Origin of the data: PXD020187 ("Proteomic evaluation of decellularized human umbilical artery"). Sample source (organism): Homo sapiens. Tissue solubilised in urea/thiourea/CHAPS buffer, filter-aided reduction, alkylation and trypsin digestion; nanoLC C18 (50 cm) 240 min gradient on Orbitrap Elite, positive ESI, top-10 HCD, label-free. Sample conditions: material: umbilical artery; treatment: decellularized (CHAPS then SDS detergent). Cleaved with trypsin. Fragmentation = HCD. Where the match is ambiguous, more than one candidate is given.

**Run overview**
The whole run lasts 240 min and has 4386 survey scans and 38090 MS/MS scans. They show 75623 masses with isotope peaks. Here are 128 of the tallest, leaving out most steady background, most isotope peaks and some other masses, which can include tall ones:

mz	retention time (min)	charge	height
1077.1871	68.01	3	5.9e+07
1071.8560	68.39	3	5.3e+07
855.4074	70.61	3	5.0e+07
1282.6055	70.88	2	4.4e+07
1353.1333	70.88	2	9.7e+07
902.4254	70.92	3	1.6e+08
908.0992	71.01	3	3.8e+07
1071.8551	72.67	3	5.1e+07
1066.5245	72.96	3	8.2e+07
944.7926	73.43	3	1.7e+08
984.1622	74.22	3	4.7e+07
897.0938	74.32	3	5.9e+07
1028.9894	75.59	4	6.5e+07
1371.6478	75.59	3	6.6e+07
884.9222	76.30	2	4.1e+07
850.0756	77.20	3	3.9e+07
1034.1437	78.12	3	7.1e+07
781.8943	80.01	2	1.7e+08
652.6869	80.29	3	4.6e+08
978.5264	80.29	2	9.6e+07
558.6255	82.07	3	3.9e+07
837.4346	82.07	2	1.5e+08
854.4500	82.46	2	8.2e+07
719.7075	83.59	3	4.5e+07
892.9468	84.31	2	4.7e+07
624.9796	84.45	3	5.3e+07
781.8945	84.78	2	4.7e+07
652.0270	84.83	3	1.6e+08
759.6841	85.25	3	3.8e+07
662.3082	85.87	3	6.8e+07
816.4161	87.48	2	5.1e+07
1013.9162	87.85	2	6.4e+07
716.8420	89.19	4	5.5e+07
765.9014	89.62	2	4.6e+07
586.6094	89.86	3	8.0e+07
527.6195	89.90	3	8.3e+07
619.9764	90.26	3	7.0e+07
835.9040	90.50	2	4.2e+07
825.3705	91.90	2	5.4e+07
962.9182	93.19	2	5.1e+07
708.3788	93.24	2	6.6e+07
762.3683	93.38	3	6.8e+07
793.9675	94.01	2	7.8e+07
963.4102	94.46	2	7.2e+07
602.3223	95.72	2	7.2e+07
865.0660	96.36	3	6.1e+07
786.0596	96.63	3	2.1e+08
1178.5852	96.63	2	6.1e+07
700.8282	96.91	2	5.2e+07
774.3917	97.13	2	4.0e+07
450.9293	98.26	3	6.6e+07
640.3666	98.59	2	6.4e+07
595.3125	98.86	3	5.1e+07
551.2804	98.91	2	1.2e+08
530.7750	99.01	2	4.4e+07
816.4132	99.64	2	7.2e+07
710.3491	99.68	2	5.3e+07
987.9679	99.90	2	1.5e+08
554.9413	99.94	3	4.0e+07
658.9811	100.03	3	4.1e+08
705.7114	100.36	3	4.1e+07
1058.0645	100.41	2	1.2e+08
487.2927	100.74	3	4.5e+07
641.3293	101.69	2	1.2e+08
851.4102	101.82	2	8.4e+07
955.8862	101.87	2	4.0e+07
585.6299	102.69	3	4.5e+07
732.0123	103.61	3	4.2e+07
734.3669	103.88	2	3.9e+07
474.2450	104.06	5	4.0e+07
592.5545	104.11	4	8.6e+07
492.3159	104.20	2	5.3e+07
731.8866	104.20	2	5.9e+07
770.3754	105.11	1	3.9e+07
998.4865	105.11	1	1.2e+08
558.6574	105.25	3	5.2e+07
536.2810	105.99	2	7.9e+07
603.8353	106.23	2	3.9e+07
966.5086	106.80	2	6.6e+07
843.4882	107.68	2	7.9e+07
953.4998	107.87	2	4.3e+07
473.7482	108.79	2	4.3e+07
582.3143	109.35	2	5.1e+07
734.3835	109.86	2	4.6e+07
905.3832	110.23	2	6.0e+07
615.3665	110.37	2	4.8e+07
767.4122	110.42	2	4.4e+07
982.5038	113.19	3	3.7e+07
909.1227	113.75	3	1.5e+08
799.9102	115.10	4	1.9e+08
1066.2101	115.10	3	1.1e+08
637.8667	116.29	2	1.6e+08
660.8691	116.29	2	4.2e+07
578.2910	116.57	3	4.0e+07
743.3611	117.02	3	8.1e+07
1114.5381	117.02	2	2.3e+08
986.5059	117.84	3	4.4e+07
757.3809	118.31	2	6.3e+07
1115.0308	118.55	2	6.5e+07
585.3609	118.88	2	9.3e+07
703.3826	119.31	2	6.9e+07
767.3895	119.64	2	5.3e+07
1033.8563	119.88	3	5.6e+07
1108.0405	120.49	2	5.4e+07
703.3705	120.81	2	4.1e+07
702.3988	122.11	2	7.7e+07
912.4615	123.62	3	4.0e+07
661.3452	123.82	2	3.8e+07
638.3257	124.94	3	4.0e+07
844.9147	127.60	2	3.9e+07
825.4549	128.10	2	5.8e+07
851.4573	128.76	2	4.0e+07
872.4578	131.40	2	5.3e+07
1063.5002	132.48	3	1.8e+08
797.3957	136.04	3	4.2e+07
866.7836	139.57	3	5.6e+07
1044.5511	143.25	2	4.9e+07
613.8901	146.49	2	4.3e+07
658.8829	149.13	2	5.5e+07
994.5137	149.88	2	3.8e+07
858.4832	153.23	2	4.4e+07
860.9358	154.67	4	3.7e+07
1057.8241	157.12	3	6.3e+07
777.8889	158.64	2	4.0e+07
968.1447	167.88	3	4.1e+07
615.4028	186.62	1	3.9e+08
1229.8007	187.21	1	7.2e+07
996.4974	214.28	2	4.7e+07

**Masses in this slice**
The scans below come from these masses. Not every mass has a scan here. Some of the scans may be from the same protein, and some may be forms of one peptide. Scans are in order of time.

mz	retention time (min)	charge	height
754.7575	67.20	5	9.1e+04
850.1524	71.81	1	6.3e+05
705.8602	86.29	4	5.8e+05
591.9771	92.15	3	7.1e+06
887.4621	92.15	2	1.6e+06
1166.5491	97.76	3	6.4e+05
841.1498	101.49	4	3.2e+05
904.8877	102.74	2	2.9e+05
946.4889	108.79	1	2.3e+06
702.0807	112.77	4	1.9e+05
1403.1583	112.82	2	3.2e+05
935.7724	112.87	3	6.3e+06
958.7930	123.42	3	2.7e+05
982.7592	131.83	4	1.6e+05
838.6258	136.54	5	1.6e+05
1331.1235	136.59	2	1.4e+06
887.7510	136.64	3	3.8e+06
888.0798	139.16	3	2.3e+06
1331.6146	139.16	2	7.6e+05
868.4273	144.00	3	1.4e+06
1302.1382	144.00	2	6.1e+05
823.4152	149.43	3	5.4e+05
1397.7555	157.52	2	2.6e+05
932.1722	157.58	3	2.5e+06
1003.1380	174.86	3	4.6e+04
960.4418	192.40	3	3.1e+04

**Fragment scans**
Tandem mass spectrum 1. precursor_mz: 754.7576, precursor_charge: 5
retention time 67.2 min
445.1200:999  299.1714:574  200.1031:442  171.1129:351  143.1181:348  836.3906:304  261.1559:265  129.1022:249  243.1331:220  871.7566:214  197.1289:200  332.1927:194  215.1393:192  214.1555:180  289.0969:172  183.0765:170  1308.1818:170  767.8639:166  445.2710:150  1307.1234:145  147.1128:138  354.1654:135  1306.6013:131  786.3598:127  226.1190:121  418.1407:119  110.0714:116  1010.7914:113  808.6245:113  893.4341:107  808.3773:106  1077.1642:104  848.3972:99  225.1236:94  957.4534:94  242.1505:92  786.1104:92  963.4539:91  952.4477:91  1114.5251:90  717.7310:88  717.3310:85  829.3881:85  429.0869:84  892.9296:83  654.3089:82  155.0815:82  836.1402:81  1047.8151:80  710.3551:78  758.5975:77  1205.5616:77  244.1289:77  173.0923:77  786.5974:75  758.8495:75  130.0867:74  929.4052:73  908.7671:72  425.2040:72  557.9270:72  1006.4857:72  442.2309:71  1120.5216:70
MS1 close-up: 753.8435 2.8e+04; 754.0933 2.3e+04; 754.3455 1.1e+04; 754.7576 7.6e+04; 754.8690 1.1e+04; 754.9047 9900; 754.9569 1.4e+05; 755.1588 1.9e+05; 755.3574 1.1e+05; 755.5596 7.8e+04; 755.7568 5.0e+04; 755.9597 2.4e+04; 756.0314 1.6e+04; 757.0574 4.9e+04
Marked peaks: imm H at 110.0714 | y1-H2O at 129.1022 | y1-NH3 at 130.0867 | a2 at 143.1181 | y1 at 147.1128 | b2 at 171.1129 | internal IT-H2O at 197.1289 | internal AQ at 200.1031 | internal QL-CO at 214.1555 | internal IT at 215.1393 | internal LE-H2O at 225.1236 | internal QL at 242.1505 | internal LE at 243.1331 | y2-NH3 at 244.1289 | y2 at 261.1559 | internal QC(+57.02) at 289.0969 | b3 at 299.1714 | y3 at 332.1927 | internal C(+57.02)QE at 418.1407 | internal AQLE at 442.2309 | y4 at 445.2710 | y14+++ at 557.9270 | y12++ at 710.3551 | y13-H2O++ at 758.8495 | y13++ at 767.8639 | b14++ at 829.3881 | y14++ at 836.3906 | y7 at 848.3972 | y22+++ at 871.7566 | y15++ at 892.9296 | y15++ M+1 at 893.4341 | y24+++ at 957.4534 | y17++ at 1006.4857 | y25+++ at 1010.7914 | y27+++ at 1077.1642 | y19++ at 1114.5251 | y10 at 1205.5616 | y11 at 1306.6013 | y22++ at 1307.1234
Proposed peptide: VAQLEAQC(+57.02)QEPC(+57.02)KDTVQIHDITGK(+57.02)DC(+57.02)QDIANK - 70%

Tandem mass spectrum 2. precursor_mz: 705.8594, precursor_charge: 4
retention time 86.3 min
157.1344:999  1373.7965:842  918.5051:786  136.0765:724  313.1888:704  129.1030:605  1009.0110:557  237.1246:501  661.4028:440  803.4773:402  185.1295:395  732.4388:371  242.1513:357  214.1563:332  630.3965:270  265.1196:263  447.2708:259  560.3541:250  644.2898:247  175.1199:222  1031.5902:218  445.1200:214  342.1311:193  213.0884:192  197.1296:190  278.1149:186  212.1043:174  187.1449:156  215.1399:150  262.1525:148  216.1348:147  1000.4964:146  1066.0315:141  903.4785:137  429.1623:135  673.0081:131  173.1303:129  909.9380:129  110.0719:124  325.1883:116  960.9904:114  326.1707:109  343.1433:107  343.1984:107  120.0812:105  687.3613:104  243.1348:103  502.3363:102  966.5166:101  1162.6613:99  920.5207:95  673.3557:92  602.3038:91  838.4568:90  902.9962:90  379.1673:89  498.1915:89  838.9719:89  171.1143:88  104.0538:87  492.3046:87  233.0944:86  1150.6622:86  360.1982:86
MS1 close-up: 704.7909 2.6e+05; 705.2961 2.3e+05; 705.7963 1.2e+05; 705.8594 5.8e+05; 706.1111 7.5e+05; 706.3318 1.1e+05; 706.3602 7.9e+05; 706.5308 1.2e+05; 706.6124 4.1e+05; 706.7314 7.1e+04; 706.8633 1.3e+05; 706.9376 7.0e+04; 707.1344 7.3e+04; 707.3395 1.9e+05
Marked peaks: imm M at 104.0538 | imm Y at 136.0765 | a2 at 157.1344 | y1 at 175.1199 | b2 at 185.1295 | internal LT-CO at 187.1449 | internal LT-H2O at 197.1296 | internal NP at 212.1043 | internal PD at 213.0884 | internal IQ-CO at 214.1563 | internal LT at 215.1399 | internal SK at 216.1348 | internal TY-CO at 237.1246 | internal IQ at 242.1513 | y2 at 262.1525 | internal TY at 265.1196 | internal YN at 278.1149 | b3 at 313.1888 | internal QLT-H2O at 325.1883 | internal PDE at 342.1311 | internal PNM at 343.1433 | internal QLT at 343.1984 | internal TYN at 379.1673 | internal PDES at 429.1623 | y3 at 447.2708 | y4 at 560.3541 | internal PDESSK at 644.2898 | y5 at 661.4028 | y18+++ at 673.0081 | b6-NH3 at 673.3557 | y12++ at 687.3613 | y6 at 732.4388 | y7 at 803.4773 | y8 at 918.5051 | y18++ at 1009.0110 | y9 at 1031.5902 | y19++ at 1066.0315
Proposed peptide: AIQLTYNPDESSKPNMIDAATLK(+57.02)SR - 90%

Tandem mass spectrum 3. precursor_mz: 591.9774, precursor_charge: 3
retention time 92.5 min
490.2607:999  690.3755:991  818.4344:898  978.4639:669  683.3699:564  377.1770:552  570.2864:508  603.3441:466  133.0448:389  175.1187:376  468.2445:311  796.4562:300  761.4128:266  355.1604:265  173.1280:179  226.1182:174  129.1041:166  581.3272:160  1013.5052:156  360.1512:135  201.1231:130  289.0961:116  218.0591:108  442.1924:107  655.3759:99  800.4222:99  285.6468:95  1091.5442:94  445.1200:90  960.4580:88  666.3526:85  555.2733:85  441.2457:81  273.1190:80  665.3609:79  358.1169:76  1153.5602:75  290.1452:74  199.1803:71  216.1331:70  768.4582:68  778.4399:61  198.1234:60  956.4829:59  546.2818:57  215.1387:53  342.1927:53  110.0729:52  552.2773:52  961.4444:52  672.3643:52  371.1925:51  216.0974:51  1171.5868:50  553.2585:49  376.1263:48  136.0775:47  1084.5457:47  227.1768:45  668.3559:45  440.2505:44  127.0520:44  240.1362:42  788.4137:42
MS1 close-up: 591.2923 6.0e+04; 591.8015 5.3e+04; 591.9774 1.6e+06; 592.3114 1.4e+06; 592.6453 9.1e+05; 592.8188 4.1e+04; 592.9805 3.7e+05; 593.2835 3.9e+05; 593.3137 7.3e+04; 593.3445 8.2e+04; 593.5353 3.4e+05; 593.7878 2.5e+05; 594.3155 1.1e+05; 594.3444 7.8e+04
Marked peaks: imm C(cam) at 133.0448 | internal SL-CO at 173.1280 | y1 at 175.1187 | b2-H2O at 198.1234 | internal LL-CO at 199.1803 | internal SL at 201.1231 | internal GAS at 216.0974 | b2 at 216.1331 | internal C(+57.02)G at 218.0591 | internal PQ at 226.1182 | internal LL at 227.1768 | y2-NH3 at 273.1190 | b5++ at 285.6468 | internal C(+57.02)GA at 289.0961 | y2 at 290.1452 | b6++ at 342.1927 | internal PQE at 355.1604 | y3-NH3 at 360.1512 | internal QEL at 371.1925 | internal C(+57.02)GAS at 376.1263 | y3 at 377.1770 | b4 at 441.2457 | internal SPQE at 442.1924 | internal PQEL at 468.2445 | y4 at 490.2607 | y10++ at 546.2818 | b5-H2O at 552.2773 | b5-NH3 at 553.2585 | b5 at 570.2864 | internal PQELL at 581.3272 | y5 at 603.3441 | a6 at 655.3759 | b6-H2O at 665.3609 | y6-H2O at 672.3643 | b6 at 683.3699 | y6 at 690.3755 | y7 at 761.4128 | a7 at 768.4582 | b7-H2O at 778.4399 | b7 at 796.4562 | y8 at 818.4344 | b8 at 956.4829 | y9-H2O at 960.4580 | y9-NH3 at 961.4444 | y9 at 978.4639 | b9 at 1013.5052 | b10 at 1084.5457 | y10 at 1091.5442 | b11-H2O at 1153.5602
Proposed peptide: KSPQELLC(+57.02)GASLISDR - 99%

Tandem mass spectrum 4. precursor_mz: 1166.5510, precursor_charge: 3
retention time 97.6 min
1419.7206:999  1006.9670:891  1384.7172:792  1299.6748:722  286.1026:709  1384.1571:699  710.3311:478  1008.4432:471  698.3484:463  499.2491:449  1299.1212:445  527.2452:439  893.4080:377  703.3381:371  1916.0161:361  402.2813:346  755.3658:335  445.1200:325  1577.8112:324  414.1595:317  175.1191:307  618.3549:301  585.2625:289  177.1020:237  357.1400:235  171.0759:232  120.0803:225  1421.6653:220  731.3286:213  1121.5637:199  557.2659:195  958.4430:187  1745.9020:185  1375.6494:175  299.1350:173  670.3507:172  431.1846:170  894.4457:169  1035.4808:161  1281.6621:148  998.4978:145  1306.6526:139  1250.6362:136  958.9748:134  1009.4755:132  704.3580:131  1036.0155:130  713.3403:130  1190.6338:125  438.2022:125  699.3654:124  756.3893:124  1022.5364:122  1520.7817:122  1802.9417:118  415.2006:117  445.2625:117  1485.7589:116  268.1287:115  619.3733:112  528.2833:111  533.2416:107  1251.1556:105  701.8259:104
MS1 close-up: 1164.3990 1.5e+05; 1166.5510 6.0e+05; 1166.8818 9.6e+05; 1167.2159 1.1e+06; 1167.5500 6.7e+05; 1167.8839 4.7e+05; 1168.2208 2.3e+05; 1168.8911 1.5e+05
Marked peaks: imm F at 120.0803 | y1 at 175.1191 | a2 at 177.1020 | internal P(+15.99)GP at 268.1287 | internal P(+15.99)GD at 286.1026 | internal P(+15.99)GQ at 299.1350 | internal P(+15.99)GDA at 357.1400 | y3 at 402.2813 | internal P(+15.99)GDAG at 414.1595 | internal PP(+15.99)GF at 415.2006 | internal DTDV at 431.1846 | y7-H2O++ at 438.2022 | internal P(+15.99)GQID at 527.2452 | internal PP(+15.99)GFL at 528.2833 | internal P(+15.99)GPP(+15.99)GF at 585.2625 | y5 at 618.3549 | y12-NH3++ at 701.8259 | a8 at 703.3381 | y12++ at 710.3311 | b8-H2O at 713.3403 | b8 at 731.3286 | y7 at 893.4080 | y18++ at 958.4430 | y19++ at 1006.9670 | y8 at 1008.4432 | y20++ at 1035.4808 | y25++ at 1299.1212 | y27-NH3++ at 1375.6494 | y27++ at 1384.1571
Proposed peptide: GFP(+15.99)GDAGLP(+15.99)GPP(+15.99)GFLGPP(+15.99)GPAGTP(+15.99)GQIDC(+57.02)DTDVKR - 35%

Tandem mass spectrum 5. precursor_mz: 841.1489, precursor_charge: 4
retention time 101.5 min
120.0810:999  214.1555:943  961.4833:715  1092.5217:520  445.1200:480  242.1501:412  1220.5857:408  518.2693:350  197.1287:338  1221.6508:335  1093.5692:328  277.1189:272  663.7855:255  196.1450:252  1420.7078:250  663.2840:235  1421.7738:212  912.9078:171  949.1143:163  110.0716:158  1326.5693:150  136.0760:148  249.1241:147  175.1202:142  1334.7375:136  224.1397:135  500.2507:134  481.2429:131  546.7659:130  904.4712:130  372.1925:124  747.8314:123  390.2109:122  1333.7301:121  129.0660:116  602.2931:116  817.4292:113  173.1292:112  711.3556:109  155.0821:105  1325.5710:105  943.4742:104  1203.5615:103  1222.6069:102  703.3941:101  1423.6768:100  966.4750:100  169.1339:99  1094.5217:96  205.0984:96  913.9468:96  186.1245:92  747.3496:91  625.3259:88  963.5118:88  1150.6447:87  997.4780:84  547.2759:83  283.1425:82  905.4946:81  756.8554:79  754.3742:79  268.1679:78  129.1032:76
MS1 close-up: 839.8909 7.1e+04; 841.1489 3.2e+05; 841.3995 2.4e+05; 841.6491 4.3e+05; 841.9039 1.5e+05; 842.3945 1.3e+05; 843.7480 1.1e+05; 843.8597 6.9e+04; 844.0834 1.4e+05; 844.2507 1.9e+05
Marked peaks: imm H at 110.0716 | imm F at 120.0810 | internal GA at 129.0660 | internal PG at 155.0821 | y1 at 175.1202 | a2 at 214.1555 | b2-H2O at 224.1397 | b2 at 242.1501 | internal FE-CO at 249.1241 | internal PGL at 268.1679 | internal FE at 277.1189 | b3-NH3 at 372.1925 | y3 at 390.2109 | y9++ at 481.2429 | b4-H2O at 500.2507 | b4 at 518.2693 | y10++ at 546.7659 | y10++ M+1 at 547.2759 | y11-NH3++ at 602.2931 | y6 at 703.3941 | y7 at 817.4292 | y8 at 904.4712 | b16-H2O++ at 912.9078 | y9-H2O at 943.4742 | y9 at 961.4833 | y10 at 1092.5217 | y11-NH3 at 1203.5615 | y11 at 1220.5857 | y13 at 1420.7078
Proposed peptide: QIFEPGLGMEHC(+57.02)DTLNVSLQMGSNK(+57.02)GASQR - 40%

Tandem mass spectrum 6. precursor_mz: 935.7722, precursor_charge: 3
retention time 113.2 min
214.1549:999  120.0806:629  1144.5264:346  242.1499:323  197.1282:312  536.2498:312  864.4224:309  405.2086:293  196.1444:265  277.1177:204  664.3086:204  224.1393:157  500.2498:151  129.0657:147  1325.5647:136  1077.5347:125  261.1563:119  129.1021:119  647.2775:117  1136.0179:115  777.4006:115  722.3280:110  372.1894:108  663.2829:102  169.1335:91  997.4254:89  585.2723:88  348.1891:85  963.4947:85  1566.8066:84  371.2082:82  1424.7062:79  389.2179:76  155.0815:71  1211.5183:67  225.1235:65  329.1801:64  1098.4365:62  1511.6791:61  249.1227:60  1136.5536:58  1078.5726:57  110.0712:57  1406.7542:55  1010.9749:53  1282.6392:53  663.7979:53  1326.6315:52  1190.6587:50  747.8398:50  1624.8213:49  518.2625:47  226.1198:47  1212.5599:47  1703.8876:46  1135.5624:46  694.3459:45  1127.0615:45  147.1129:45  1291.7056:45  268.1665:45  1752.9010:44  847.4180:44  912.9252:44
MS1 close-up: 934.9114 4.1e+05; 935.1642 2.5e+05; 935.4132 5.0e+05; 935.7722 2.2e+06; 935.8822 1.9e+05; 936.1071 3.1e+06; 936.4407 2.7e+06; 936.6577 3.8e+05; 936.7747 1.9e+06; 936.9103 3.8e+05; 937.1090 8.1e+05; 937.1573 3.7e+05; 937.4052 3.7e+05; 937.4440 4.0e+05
Marked peaks: imm H at 110.0712 | imm F at 120.0806 | y1-H2O at 129.1021 | y1 at 147.1129 | internal PG at 155.0815 | a2 at 214.1549 | b2-H2O at 224.1393 | b2-NH3 at 225.1235 | b2 at 242.1499 | internal FE-CO at 249.1227 | y2 at 261.1563 | internal PGL at 268.1665 | internal FE at 277.1177 | internal TLN at 329.1801 | y3 at 348.1891 | b3-H2O at 371.2082 | b3-NH3 at 372.1894 | b3 at 389.2179 | y4 at 405.2086 | b4-H2O at 500.2498 | b4 at 518.2625 | y5 at 536.2498 | internal PGLGME at 585.2723 | y6-NH3 at 647.2775 | y6 at 664.3086 | y7 at 777.4006 | y8 at 864.4224 | y9 at 963.4947 | y10 at 1077.5347 | y21-NH3++ at 1136.0179 | y21++ at 1144.5264
Proposed peptide: QIFEPGLGMEHC(+57.02)DTLNVSLQMGSNK - 99%

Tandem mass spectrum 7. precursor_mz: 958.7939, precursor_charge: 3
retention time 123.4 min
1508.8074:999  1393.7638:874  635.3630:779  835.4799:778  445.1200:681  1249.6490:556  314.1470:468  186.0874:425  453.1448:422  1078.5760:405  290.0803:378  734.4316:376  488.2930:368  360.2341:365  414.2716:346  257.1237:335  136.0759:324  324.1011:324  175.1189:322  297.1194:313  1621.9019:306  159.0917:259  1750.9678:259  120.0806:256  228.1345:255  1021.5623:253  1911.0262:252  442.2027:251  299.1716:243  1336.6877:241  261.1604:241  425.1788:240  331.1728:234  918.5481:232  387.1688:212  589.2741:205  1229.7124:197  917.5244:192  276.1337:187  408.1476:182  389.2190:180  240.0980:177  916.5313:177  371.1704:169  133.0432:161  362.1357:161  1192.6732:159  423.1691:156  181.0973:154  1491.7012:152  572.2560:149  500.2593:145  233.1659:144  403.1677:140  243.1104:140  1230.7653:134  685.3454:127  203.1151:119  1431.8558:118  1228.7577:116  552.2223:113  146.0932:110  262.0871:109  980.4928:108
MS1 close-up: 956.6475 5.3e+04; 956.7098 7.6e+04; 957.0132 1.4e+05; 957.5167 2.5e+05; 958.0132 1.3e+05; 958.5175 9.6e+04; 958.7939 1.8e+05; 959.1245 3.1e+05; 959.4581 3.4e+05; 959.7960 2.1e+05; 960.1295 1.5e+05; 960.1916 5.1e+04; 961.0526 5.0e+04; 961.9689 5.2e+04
Marked peaks: imm F at 120.0806 | imm C(cam) at 133.0432 | imm Y at 136.0759 | imm W at 159.0917 | y1 at 175.1189 | b2 at 186.0874 | internal FL-CO at 233.1659 | internal NQ at 243.1104 | internal QQ at 257.1237 | internal FL at 261.1604 | internal C(+57.02)E-CO at 262.0871 | internal QF at 276.1337 | internal C(+57.02)E at 290.0803 | b3-NH3 at 297.1194 | b3 at 314.1470 | internal YC(+57.02) at 324.1011 | y2 at 360.2341 | internal NQQ at 371.1704 | internal QFL at 389.2190 | internal C(+57.02)EI at 403.1677 | internal VYC(+57.02) at 423.1691 | b4-NH3 at 425.1788 | b4 at 442.2027 | internal YC(+57.02)E at 453.1448 | y3 at 488.2930 | b5-NH3 at 572.2560 | b5 at 589.2741 | y4 at 635.3630 | y5 at 734.4316 | y6 at 835.4799 | y7 at 1021.5623 | y8 at 1078.5760 | y10 at 1249.6490 | y11 at 1336.6877 | y13-NH3 at 1491.7012
Proposed peptide: ANQQFLVYC(+57.02)EIDGSGNGWTVFQK(+57.02)R - 90%

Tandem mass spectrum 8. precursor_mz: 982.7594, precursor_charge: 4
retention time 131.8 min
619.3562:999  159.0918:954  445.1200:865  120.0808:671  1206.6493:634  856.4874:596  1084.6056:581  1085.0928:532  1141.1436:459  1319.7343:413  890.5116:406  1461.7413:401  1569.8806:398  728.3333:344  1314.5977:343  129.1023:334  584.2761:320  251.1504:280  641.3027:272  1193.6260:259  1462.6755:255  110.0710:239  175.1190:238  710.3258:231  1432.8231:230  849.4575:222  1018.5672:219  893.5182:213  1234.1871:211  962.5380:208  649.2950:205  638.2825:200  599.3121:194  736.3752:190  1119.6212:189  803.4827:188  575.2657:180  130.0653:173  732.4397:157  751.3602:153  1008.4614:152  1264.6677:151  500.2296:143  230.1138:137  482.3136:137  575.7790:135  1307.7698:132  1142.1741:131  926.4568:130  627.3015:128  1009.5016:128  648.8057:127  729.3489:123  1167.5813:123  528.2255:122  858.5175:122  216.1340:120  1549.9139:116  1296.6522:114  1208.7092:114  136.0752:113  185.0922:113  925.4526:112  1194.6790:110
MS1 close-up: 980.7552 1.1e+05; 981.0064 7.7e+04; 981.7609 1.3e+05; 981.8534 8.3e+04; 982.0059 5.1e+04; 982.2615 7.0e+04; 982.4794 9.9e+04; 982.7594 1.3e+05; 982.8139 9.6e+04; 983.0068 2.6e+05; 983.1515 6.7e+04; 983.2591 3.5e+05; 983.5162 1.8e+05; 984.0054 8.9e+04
Marked peaks: imm H at 110.0710 | imm F at 120.0808 | imm Y at 136.0752 | imm W at 159.0918 | y1 at 175.1190 | internal SP at 185.0922 | internal TQ at 230.1138 | internal HL at 251.1504 | a5 at 500.2296 | b5 at 528.2255 | b12-H2O++ at 584.2761 | y5 at 619.3562 | b6 at 641.3027 | b13-H2O++ at 648.8057 | b7-H2O at 710.3258 | b7 at 728.3333 | b7 M+1 at 729.3489 | y6 at 732.4397 | y7 at 803.4827 | y8 at 890.5116 | b9 at 926.4568 | y9 at 1018.5672 | y19++ at 1084.6056 | y19++ M+1 at 1085.0928 | y10 at 1119.6212 | y20++ at 1141.1436 | y11 at 1206.6493 | y21++ at 1234.1871 | b23-NH3++ at 1296.6522 | b13 at 1314.5977 | y12 at 1319.7343 | y13 at 1432.8231 | y14 at 1569.8806
Proposed peptide: EGFGHLSPTGTTEFWLGNEK(+57.02)IHLISTQSAIPYALR - 65%

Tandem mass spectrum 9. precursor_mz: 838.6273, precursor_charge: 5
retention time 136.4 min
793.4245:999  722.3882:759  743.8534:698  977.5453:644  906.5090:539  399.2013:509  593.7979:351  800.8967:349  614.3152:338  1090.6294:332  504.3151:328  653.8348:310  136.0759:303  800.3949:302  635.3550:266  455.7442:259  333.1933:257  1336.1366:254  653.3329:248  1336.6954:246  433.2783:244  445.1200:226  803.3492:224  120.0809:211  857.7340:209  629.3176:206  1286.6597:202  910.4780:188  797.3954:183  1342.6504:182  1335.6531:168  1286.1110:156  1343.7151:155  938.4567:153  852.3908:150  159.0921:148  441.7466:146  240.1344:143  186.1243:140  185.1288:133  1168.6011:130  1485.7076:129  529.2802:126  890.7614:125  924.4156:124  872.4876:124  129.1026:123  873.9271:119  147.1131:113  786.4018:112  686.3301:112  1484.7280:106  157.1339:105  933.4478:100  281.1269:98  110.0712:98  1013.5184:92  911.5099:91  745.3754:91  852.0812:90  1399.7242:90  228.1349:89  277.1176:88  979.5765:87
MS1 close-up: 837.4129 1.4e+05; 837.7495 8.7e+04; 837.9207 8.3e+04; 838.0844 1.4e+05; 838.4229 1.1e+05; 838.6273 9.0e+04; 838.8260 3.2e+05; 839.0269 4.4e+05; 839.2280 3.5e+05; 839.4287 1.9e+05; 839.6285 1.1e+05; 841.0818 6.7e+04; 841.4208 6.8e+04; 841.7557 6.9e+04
Marked peaks: imm H at 110.0712 | imm F at 120.0809 | y1-H2O at 129.1026 | imm Y at 136.0759 | y1 at 147.1131 | internal LA-CO at 157.1339 | internal LA at 185.1288 | internal QV at 228.1349 | internal FE at 277.1176 | b7++ at 399.2013 | y3 at 433.2783 | b8++ at 455.7442 | y4 at 504.3151 | b9++ at 529.2802 | b10++ at 593.7979 | b11++ at 629.3176 | y5 at 635.3550 | y6 at 722.3882 | b13++ at 743.8534 | y7 at 793.4245 | b7 at 797.3954 | b14++ at 800.3949 | b14++ M+1 at 800.8967 | b22+++ at 857.7340 | b15++ at 873.9271 | b23+++ at 890.7614 | y8 at 906.5090 | b8 at 910.4780 | b24+++ at 933.4478 | b16++ at 938.4567 | y9 at 977.5453 | y10 at 1090.6294 | b22++ at 1286.1110 | y23-H2O++ at 1286.6597
Proposed peptide: YGVKPHDIFEANDLFENTNHTQVQSTLLALASMAK(+57.02)TK - 70%

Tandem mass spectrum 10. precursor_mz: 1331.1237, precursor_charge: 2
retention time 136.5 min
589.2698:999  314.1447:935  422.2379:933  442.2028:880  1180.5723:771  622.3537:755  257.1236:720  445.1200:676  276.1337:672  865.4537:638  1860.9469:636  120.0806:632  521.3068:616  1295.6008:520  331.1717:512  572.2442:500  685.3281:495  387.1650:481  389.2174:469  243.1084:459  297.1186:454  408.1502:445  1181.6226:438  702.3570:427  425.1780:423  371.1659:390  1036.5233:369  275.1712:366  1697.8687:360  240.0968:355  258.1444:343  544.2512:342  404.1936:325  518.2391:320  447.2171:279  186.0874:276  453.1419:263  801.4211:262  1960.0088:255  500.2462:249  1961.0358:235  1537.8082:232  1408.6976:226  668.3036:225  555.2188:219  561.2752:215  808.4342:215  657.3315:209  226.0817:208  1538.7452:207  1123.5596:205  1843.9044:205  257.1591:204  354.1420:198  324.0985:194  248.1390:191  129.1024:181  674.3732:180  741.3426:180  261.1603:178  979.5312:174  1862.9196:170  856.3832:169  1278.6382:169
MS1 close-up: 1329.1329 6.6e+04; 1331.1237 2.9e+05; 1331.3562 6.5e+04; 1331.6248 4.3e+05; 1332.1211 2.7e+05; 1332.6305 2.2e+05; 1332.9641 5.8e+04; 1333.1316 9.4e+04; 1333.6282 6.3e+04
Compared with scan 7, the neutral mass is about 213.13 Da lighter. Recurring here: that scan's b2, b3, b4 and b5. Shifted by that mass: scan 7's y3 to 275.1712 (y2 here), y4 to 422.2379 (y3 here), y5 to 521.3068 (y4 here), y6 to 622.3537 (y5 here), y7 to 808.4342 (y6 here).
Marked peaks: imm F at 120.0806 | y1-H2O at 129.1024 | b2 at 186.0874 | internal NQ at 243.1084 | internal QF-CO at 248.1390 | internal QQ at 257.1236 | y2-H2O at 257.1591 | y2-NH3 at 258.1444 | internal FL at 261.1603 | y2 at 275.1712 | internal QF at 276.1337 | b3-NH3 at 297.1186 | b3 at 314.1447 | internal YC(+57.02) at 324.0985 | internal NQQ at 371.1659 | internal QFL at 389.2174 | internal QQF at 404.1936 | y3 at 422.2379 | b4-NH3 at 425.1780 | b4 at 442.2028 | internal YC(+57.02)E at 453.1419 | internal NQQF at 518.2391 | y4 at 521.3068 | a5 at 561.2752 | b5-NH3 at 572.2442 | b5 at 589.2698 | y5 at 622.3537 | b6-NH3 at 685.3281 | b6 at 702.3570 | b7 at 801.4211 | y6 at 808.4342 | y7 at 865.4537 | y9 at 1036.5233 | y10 at 1123.5596 | y11 at 1180.5723 | y12 at 1295.6008 | y13 at 1408.6976
Proposed peptide: ANQQFLVYC(+57.02)EIDGSGNGWTVFQK - 99%

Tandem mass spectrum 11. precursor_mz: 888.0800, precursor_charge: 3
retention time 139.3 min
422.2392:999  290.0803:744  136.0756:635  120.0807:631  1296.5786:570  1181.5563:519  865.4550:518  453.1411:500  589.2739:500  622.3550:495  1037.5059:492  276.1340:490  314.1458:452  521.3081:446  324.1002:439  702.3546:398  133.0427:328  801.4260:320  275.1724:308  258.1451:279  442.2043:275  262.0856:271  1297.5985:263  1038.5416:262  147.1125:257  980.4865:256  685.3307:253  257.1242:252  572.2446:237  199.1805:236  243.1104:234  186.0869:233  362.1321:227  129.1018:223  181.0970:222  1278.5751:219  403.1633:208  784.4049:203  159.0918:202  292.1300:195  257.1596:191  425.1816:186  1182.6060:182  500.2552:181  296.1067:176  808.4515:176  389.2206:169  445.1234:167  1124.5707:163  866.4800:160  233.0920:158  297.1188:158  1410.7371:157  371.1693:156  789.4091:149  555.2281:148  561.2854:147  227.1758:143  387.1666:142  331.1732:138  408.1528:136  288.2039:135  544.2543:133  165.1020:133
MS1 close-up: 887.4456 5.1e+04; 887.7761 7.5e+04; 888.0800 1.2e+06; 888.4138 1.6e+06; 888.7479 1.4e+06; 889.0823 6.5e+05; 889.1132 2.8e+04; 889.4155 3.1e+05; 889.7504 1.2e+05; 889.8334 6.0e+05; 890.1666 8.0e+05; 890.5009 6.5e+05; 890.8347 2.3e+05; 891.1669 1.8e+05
Against scan 10, the neutral mass is about 0.99 Da heavier. The peaks in common include that scan's b5, b6, b7, y2, y3, y4, y5 and y7. Shifted by that mass: that scan's y9 to 1037.5059, y11 to 1181.5563, y12 to 1296.5786.
Marked peaks: imm F at 120.0807 | y1-H2O at 129.1018 | imm C(cam) at 133.0427 | imm Y at 136.0756 | y1 at 147.1125 | imm W at 159.0918 | b2 at 186.0869 | internal NQ at 243.1104 | internal QQ at 257.1242 | y2-H2O at 257.1596 | y2-NH3 at 258.1451 | internal C(+57.02)E-CO at 262.0856 | y2 at 275.1724 | internal QF at 276.1340 | internal C(+57.02)E at 290.0803 | internal YC(+57.02)-CO at 296.1067 | b3-NH3 at 297.1188 | b3 at 314.1458 | internal YC(+57.02) at 324.1002 | internal NQQ at 371.1693 | internal QFL at 389.2206 | internal C(+57.02)EI at 403.1633 | y3 at 422.2392 | b4-NH3 at 425.1816 | b4 at 442.2043 | internal YC(+57.02)E at 453.1411 | y4 at 521.3081 | a5 at 561.2854 | b5-NH3 at 572.2446 | b5 at 589.2739 | y5 at 622.3550 | b6-NH3 at 685.3307 | b6 at 702.3546 | b7-NH3 at 784.4049 | b7 at 801.4260 | y7 at 865.4550 | y8 at 980.4865 | y9 at 1037.5059 | y11 at 1181.5563 | y12-H2O at 1278.5751 | y12 at 1296.5786 | y12 M+1 at 1297.5985
Proposed peptide: ANQQFLVYC(+57.02)EIDGSGN(+0.98)GWTVFQK - 99%

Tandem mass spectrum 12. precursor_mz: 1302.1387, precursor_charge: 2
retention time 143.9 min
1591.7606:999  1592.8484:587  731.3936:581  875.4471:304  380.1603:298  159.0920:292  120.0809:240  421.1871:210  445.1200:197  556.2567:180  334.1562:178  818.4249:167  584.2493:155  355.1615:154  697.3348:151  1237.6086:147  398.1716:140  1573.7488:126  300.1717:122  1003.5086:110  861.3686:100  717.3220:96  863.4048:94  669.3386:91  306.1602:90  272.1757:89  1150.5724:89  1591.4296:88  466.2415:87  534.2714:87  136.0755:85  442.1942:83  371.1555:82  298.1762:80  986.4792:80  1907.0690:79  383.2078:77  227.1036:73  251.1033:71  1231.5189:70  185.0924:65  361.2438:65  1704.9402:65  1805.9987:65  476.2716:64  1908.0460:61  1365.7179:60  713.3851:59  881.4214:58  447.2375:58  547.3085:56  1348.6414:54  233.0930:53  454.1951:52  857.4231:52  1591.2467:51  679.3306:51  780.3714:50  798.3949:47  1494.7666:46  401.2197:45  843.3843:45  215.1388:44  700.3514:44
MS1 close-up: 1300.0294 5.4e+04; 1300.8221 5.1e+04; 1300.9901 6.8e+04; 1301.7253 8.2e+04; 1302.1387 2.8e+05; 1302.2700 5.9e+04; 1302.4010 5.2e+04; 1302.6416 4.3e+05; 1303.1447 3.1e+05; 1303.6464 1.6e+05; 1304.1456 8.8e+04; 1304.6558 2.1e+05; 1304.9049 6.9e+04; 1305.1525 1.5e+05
Marked peaks: imm F at 120.0809 | imm Y at 136.0755 | imm W at 159.0920 | internal SP at 185.0924 | internal LT at 215.1388 | internal PE at 227.1036 | b2-H2O at 233.0930 | b2 at 251.1033 | internal WL-CO at 272.1757 | internal WL at 300.1717 | internal FW-CO at 306.1602 | internal FW at 334.1562 | internal PEQ at 355.1615 | y3 at 361.2438 | internal PSAD at 371.1555 | b3-H2O at 380.1603 | internal WLT-H2O at 383.2078 | b3 at 398.1716 | internal WLT at 401.2197 | internal SFW at 421.1871 | internal PEQS at 442.1942 | internal FWL at 447.2375 | y4 at 476.2716 | internal SFWL at 534.2714 | y5 at 547.3085 | a4 at 556.2567 | b4 at 584.2493 | a5 at 669.3386 | b5-H2O at 679.3306 | b5 at 697.3348 | y7-H2O at 713.3851 | internal PEQSFQ at 717.3220 | y7 at 731.3936 | b6-H2O at 780.3714 | y8 at 818.4249 | y9 at 875.4471 | b7-H2O at 881.4214 | y10-NH3 at 986.4792 | y10 at 1003.5086 | y11 at 1150.5724 | y12 at 1237.6086 | y15-H2O at 1573.7488 | y15 at 1591.7606
Proposed peptide: YSFWLTTIPEQSFQGSPSADTLK - 99%

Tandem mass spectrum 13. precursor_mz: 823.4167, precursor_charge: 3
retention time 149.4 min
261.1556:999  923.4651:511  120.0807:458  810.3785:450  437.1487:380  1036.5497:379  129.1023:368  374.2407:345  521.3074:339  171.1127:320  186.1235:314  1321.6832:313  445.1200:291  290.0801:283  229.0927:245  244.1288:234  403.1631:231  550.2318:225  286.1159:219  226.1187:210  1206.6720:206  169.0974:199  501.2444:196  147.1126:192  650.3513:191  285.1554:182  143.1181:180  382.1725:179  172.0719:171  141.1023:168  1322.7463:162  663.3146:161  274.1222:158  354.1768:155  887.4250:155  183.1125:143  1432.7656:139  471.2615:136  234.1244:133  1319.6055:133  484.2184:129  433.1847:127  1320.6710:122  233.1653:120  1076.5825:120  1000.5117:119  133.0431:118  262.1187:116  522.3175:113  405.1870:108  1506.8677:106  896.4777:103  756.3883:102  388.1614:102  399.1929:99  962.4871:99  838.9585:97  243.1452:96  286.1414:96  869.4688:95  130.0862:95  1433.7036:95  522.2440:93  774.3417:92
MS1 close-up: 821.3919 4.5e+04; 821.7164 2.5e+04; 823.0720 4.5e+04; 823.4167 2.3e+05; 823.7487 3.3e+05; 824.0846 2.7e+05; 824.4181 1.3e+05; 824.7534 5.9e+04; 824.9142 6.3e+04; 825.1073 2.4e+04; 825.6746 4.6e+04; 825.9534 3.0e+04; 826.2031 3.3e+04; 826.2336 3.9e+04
Marked peaks: imm F at 120.0807 | y1-H2O at 129.1023 | y1-NH3 at 130.0862 | imm C(cam) at 133.0431 | a2 at 143.1181 | y1 at 147.1126 | b2 at 171.1127 | internal GN at 172.0719 | internal NN at 229.0927 | internal NF-CO at 234.1244 | y2-H2O at 243.1452 | y2-NH3 at 244.1288 | y2 at 261.1556 | internal NF at 262.1187 | internal LC(+57.02) at 274.1222 | b3 at 285.1554 | internal GNN at 286.1159 | internal DGL at 286.1414 | internal C(+57.02)E at 290.0801 | y3 at 374.2407 | b4-NH3 at 382.1725 | internal LC(+57.02)E at 403.1631 | internal GNNF at 433.1847 | internal C(+57.02)EF at 437.1487 | internal DGLK(+57.02) at 471.2615 | y4 at 521.3074 | y4 M+1 at 522.3175 | internal LC(+57.02)EF at 550.2318 | y5 at 650.3513 | y6 at 810.3785 | y14++ at 838.9585 | y7 at 923.4651 | y8 at 1036.5497 | b12 at 1319.6055 | y11 at 1321.6832
Proposed peptide: IGNNFMDGLK(+57.02)DGIILC(+57.02)EFINK - 70%

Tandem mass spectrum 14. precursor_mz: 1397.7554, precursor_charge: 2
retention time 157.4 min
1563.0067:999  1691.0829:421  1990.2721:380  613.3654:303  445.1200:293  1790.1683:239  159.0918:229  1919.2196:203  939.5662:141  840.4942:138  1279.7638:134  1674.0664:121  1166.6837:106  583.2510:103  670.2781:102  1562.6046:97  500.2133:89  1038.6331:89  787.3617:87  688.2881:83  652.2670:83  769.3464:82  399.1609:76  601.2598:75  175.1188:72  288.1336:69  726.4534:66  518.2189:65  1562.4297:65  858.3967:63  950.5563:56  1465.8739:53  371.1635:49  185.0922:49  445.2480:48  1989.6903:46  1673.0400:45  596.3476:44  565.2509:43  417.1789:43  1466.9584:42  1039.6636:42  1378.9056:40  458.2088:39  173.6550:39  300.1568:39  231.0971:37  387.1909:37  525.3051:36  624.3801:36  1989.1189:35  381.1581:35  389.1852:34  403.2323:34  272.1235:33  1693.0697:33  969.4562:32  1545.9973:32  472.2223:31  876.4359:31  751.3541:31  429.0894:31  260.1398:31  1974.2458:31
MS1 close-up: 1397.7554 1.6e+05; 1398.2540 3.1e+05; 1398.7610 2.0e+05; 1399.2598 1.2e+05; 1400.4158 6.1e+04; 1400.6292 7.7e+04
Marked peaks: imm W at 159.0918 | y1 at 175.1188 | b2 at 231.0971 | internal VAE at 300.1568 | internal SVAE at 387.1909 | a3 at 389.1852 | b3-H2O at 399.1609 | y3 at 403.2323 | b3 at 417.1789 | b4-H2O at 500.2133 | b4 at 518.2189 | internal PSVLQ at 525.3051 | y5-NH3 at 596.3476 | b5-H2O at 601.2598 | y5 at 613.3654 | internal PSVLQV at 624.3801 | b6-H2O at 688.2881 | y6 at 726.4534 | b7-H2O at 787.3617 | y7 at 840.4942 | b8-H2O at 858.3967 | y8 at 939.5662 | y9 at 1038.6331 | y10 at 1166.6837 | y11 at 1279.7638 | y13 at 1465.8739
Proposed peptide: ETWTTSVAEVQPSVLQVVNLPLVER - 99%

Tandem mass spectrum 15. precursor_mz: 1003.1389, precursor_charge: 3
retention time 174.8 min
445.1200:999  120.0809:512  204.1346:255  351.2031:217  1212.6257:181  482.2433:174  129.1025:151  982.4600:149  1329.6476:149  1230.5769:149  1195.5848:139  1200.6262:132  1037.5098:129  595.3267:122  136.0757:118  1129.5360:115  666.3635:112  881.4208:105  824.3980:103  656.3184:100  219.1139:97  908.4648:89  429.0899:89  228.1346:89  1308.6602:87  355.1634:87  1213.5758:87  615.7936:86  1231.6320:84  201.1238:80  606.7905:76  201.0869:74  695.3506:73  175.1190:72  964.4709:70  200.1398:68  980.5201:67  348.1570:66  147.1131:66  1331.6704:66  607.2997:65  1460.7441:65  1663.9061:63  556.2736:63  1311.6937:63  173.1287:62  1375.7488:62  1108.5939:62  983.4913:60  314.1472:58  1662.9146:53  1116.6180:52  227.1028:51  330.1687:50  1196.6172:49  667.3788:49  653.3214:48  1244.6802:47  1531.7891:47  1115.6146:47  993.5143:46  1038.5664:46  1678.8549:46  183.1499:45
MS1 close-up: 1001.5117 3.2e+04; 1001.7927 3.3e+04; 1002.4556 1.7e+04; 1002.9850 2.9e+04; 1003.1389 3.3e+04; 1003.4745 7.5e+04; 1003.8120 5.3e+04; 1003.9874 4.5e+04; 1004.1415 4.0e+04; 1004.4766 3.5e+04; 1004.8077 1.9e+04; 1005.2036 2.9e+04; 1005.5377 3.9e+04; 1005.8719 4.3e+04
Marked peaks: imm F at 120.0809 | y1-H2O at 129.1025 | imm Y at 136.0757 | y1 at 147.1131 | internal TV-CO at 173.1287 | internal AE at 201.0869 | internal TV at 201.1238 | y2 at 204.1346 | internal FA at 219.1139 | internal NQA at 314.1472 | internal FAE at 348.1570 | y3 at 351.2031 | y4 at 482.2433 | y5 at 595.3267 | b11-H2O++ at 606.7905 | b11-H2O++ M+1 at 607.2997 | b11++ at 615.7936 | b12-H2O++ at 656.3184 | y6 at 666.3635 | b6 at 695.3506 | b7 at 824.3980 | b8 at 881.4208 | y8 at 908.4648 | b9 at 982.4600 | y9 at 1037.5098 | b10 at 1129.5360 | b11 at 1230.5769 | b12 at 1329.6476
Proposed peptide: KFNSFAEGTFTVFAEMYENQALMFGK - 99%

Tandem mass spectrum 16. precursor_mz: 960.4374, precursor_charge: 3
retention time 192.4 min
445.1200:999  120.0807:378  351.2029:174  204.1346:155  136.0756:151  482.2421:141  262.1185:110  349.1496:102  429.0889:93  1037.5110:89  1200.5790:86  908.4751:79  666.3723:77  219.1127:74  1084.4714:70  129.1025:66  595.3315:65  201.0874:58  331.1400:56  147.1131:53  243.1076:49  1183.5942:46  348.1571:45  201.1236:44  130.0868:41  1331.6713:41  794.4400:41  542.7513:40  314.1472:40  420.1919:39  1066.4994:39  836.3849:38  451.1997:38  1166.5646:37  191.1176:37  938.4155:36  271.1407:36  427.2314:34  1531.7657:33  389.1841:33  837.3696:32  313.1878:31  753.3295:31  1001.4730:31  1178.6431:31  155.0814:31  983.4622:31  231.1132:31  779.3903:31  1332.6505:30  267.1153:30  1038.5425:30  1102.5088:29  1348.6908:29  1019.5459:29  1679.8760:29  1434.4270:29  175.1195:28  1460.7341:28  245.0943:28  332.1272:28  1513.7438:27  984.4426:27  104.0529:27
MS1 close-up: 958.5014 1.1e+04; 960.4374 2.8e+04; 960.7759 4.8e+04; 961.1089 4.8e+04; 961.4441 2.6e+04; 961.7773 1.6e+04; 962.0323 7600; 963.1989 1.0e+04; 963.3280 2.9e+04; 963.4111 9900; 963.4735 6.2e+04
Compared with scan 15, this peptide measures about 128.10 Da lighter. Shared peaks include scan 15's y1, y2, y3, y4, y5, y6, y8 and y9. Shifted by that mass: scan 15's b8 to 753.3295 (b7 here).
Marked peaks: imm M at 104.0529 | imm F at 120.0807 | y1-H2O at 129.1025 | y1-NH3 at 130.0868 | imm Y at 136.0756 | y1 at 147.1131 | internal FA-CO at 191.1176 | internal AE at 201.0874 | internal TV at 201.1236 | y2 at 204.1346 | internal FA at 219.1127 | internal NQ at 243.1076 | b2-NH3 at 245.0943 | b2 at 262.1185 | internal QAL at 313.1878 | internal NQA at 314.1472 | b3-H2O at 331.1400 | b3-NH3 at 332.1272 | internal FAE at 348.1571 | b3 at 349.1496 | y3 at 351.2029 | internal NSFA at 420.1919 | internal NQAL at 427.2314 | y4 at 482.2421 | y5 at 595.3315 | y6 at 666.3723 | b7 at 753.3295 | y7 at 794.4400 | b8-H2O at 836.3849 | b8-NH3 at 837.3696 | y8 at 908.4751 | b9-H2O at 983.4622 | b9-NH3 at 984.4426 | b9 at 1001.4730 | y9 at 1037.5110 | b10-H2O at 1084.4714 | b10 at 1102.5088 | y10 at 1200.5790 | y13-H2O at 1513.7438
Proposed peptide: FNSFAEGTFTVFAEMYENQALMFGK - 99%

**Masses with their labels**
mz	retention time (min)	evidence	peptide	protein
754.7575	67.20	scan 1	VAQLEAQC(+57.02)QEPC(+57.02)KDTVQIHDITGK(+57.02)DC(+57.02)QDIANK (uncertain)	FGG, if the peptide is right
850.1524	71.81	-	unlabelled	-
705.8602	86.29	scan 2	AIQLTYNPDESSKPNMIDAATLK(+57.02)SR	FGG
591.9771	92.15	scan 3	KSPQELLC(+57.02)GASLISDR	F2 of Bos taurus, a contaminant
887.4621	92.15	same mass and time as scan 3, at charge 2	KSPQELLC(+57.02)GASLISDR	F2 of Bos taurus, a contaminant
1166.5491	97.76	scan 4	GFP(+15.99)GDAGLP(+15.99)GPP(+15.99)GFLGPP(+15.99)GPAGTP(+15.99)GQIDC(+57.02)DTDVKR (only a guess)	COL4A2, if the peptide is right
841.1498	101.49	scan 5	QIFEPGLGMEHC(+57.02)DTLNVSLQMGSNK(+57.02)GASQR (only a guess)	CNN1, if the peptide is right
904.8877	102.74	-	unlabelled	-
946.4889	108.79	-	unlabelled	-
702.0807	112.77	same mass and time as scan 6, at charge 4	QIFEPGLGMEHC(+57.02)DTLNVSLQMGSNK	CNN1
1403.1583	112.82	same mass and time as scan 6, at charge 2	QIFEPGLGMEHC(+57.02)DTLNVSLQMGSNK	CNN1
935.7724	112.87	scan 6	QIFEPGLGMEHC(+57.02)DTLNVSLQMGSNK	CNN1
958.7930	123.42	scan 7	ANQQFLVYC(+57.02)EIDGSGNGWTVFQK(+57.02)R	FGG
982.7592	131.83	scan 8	EGFGHLSPTGTTEFWLGNEK(+57.02)IHLISTQSAIPYALR (uncertain)	FGG, if the peptide is right
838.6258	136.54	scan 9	YGVKPHDIFEANDLFENTNHTQVQSTLLALASMAK(+57.02)TK (uncertain)	CNN1, if the peptide is right
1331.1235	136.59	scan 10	ANQQFLVYC(+57.02)EIDGSGNGWTVFQK	FGG
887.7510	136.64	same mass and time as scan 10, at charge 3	ANQQFLVYC(+57.02)EIDGSGNGWTVFQK	FGG
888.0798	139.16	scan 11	ANQQFLVYC(+57.02)EIDGSGN(+0.98)GWTVFQK	FGG
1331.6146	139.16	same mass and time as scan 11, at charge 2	ANQQFLVYC(+57.02)EIDGSGN(+0.98)GWTVFQK	FGG
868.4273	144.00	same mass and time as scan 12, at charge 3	YSFWLTTIPEQSFQGSPSADTLK	COL4A2
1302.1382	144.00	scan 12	YSFWLTTIPEQSFQGSPSADTLK	COL4A2
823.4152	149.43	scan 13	IGNNFMDGLK(+57.02)DGIILC(+57.02)EFINK (uncertain)	CNN1, if the peptide is right
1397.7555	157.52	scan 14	ETWTTSVAEVQPSVLQVVNLPLVER	F2 of Bos taurus, a contaminant
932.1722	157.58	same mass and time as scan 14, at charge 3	ETWTTSVAEVQPSVLQVVNLPLVER	F2 of Bos taurus, a contaminant
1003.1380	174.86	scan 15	KFNSFAEGTFTVFAEMYENQALMFGK	MYOF
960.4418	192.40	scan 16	FNSFAEGTFTVFAEMYENQALMFGK	MYOF

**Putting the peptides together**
- Scans 2, 7, 10 and 11: 3 peptides of Fibrinogen gamma chain (FGG, P02679). These scans cover residues 89-113 and 200-223 of its 453 residues. Scans 1 and 8 may belong here too.
- Scans 3 and 14: 2 peptides of Prothrombin (F2, P00735, Bos taurus), a common contaminant. These scans cover residues 387-402 and 512-536 of its 625 residues.
- Scans 15 and 16: 2 peptides of Myoferlin (MYOF, Q9NZM1). These scans cover residues 848-873 of its 2061 residues.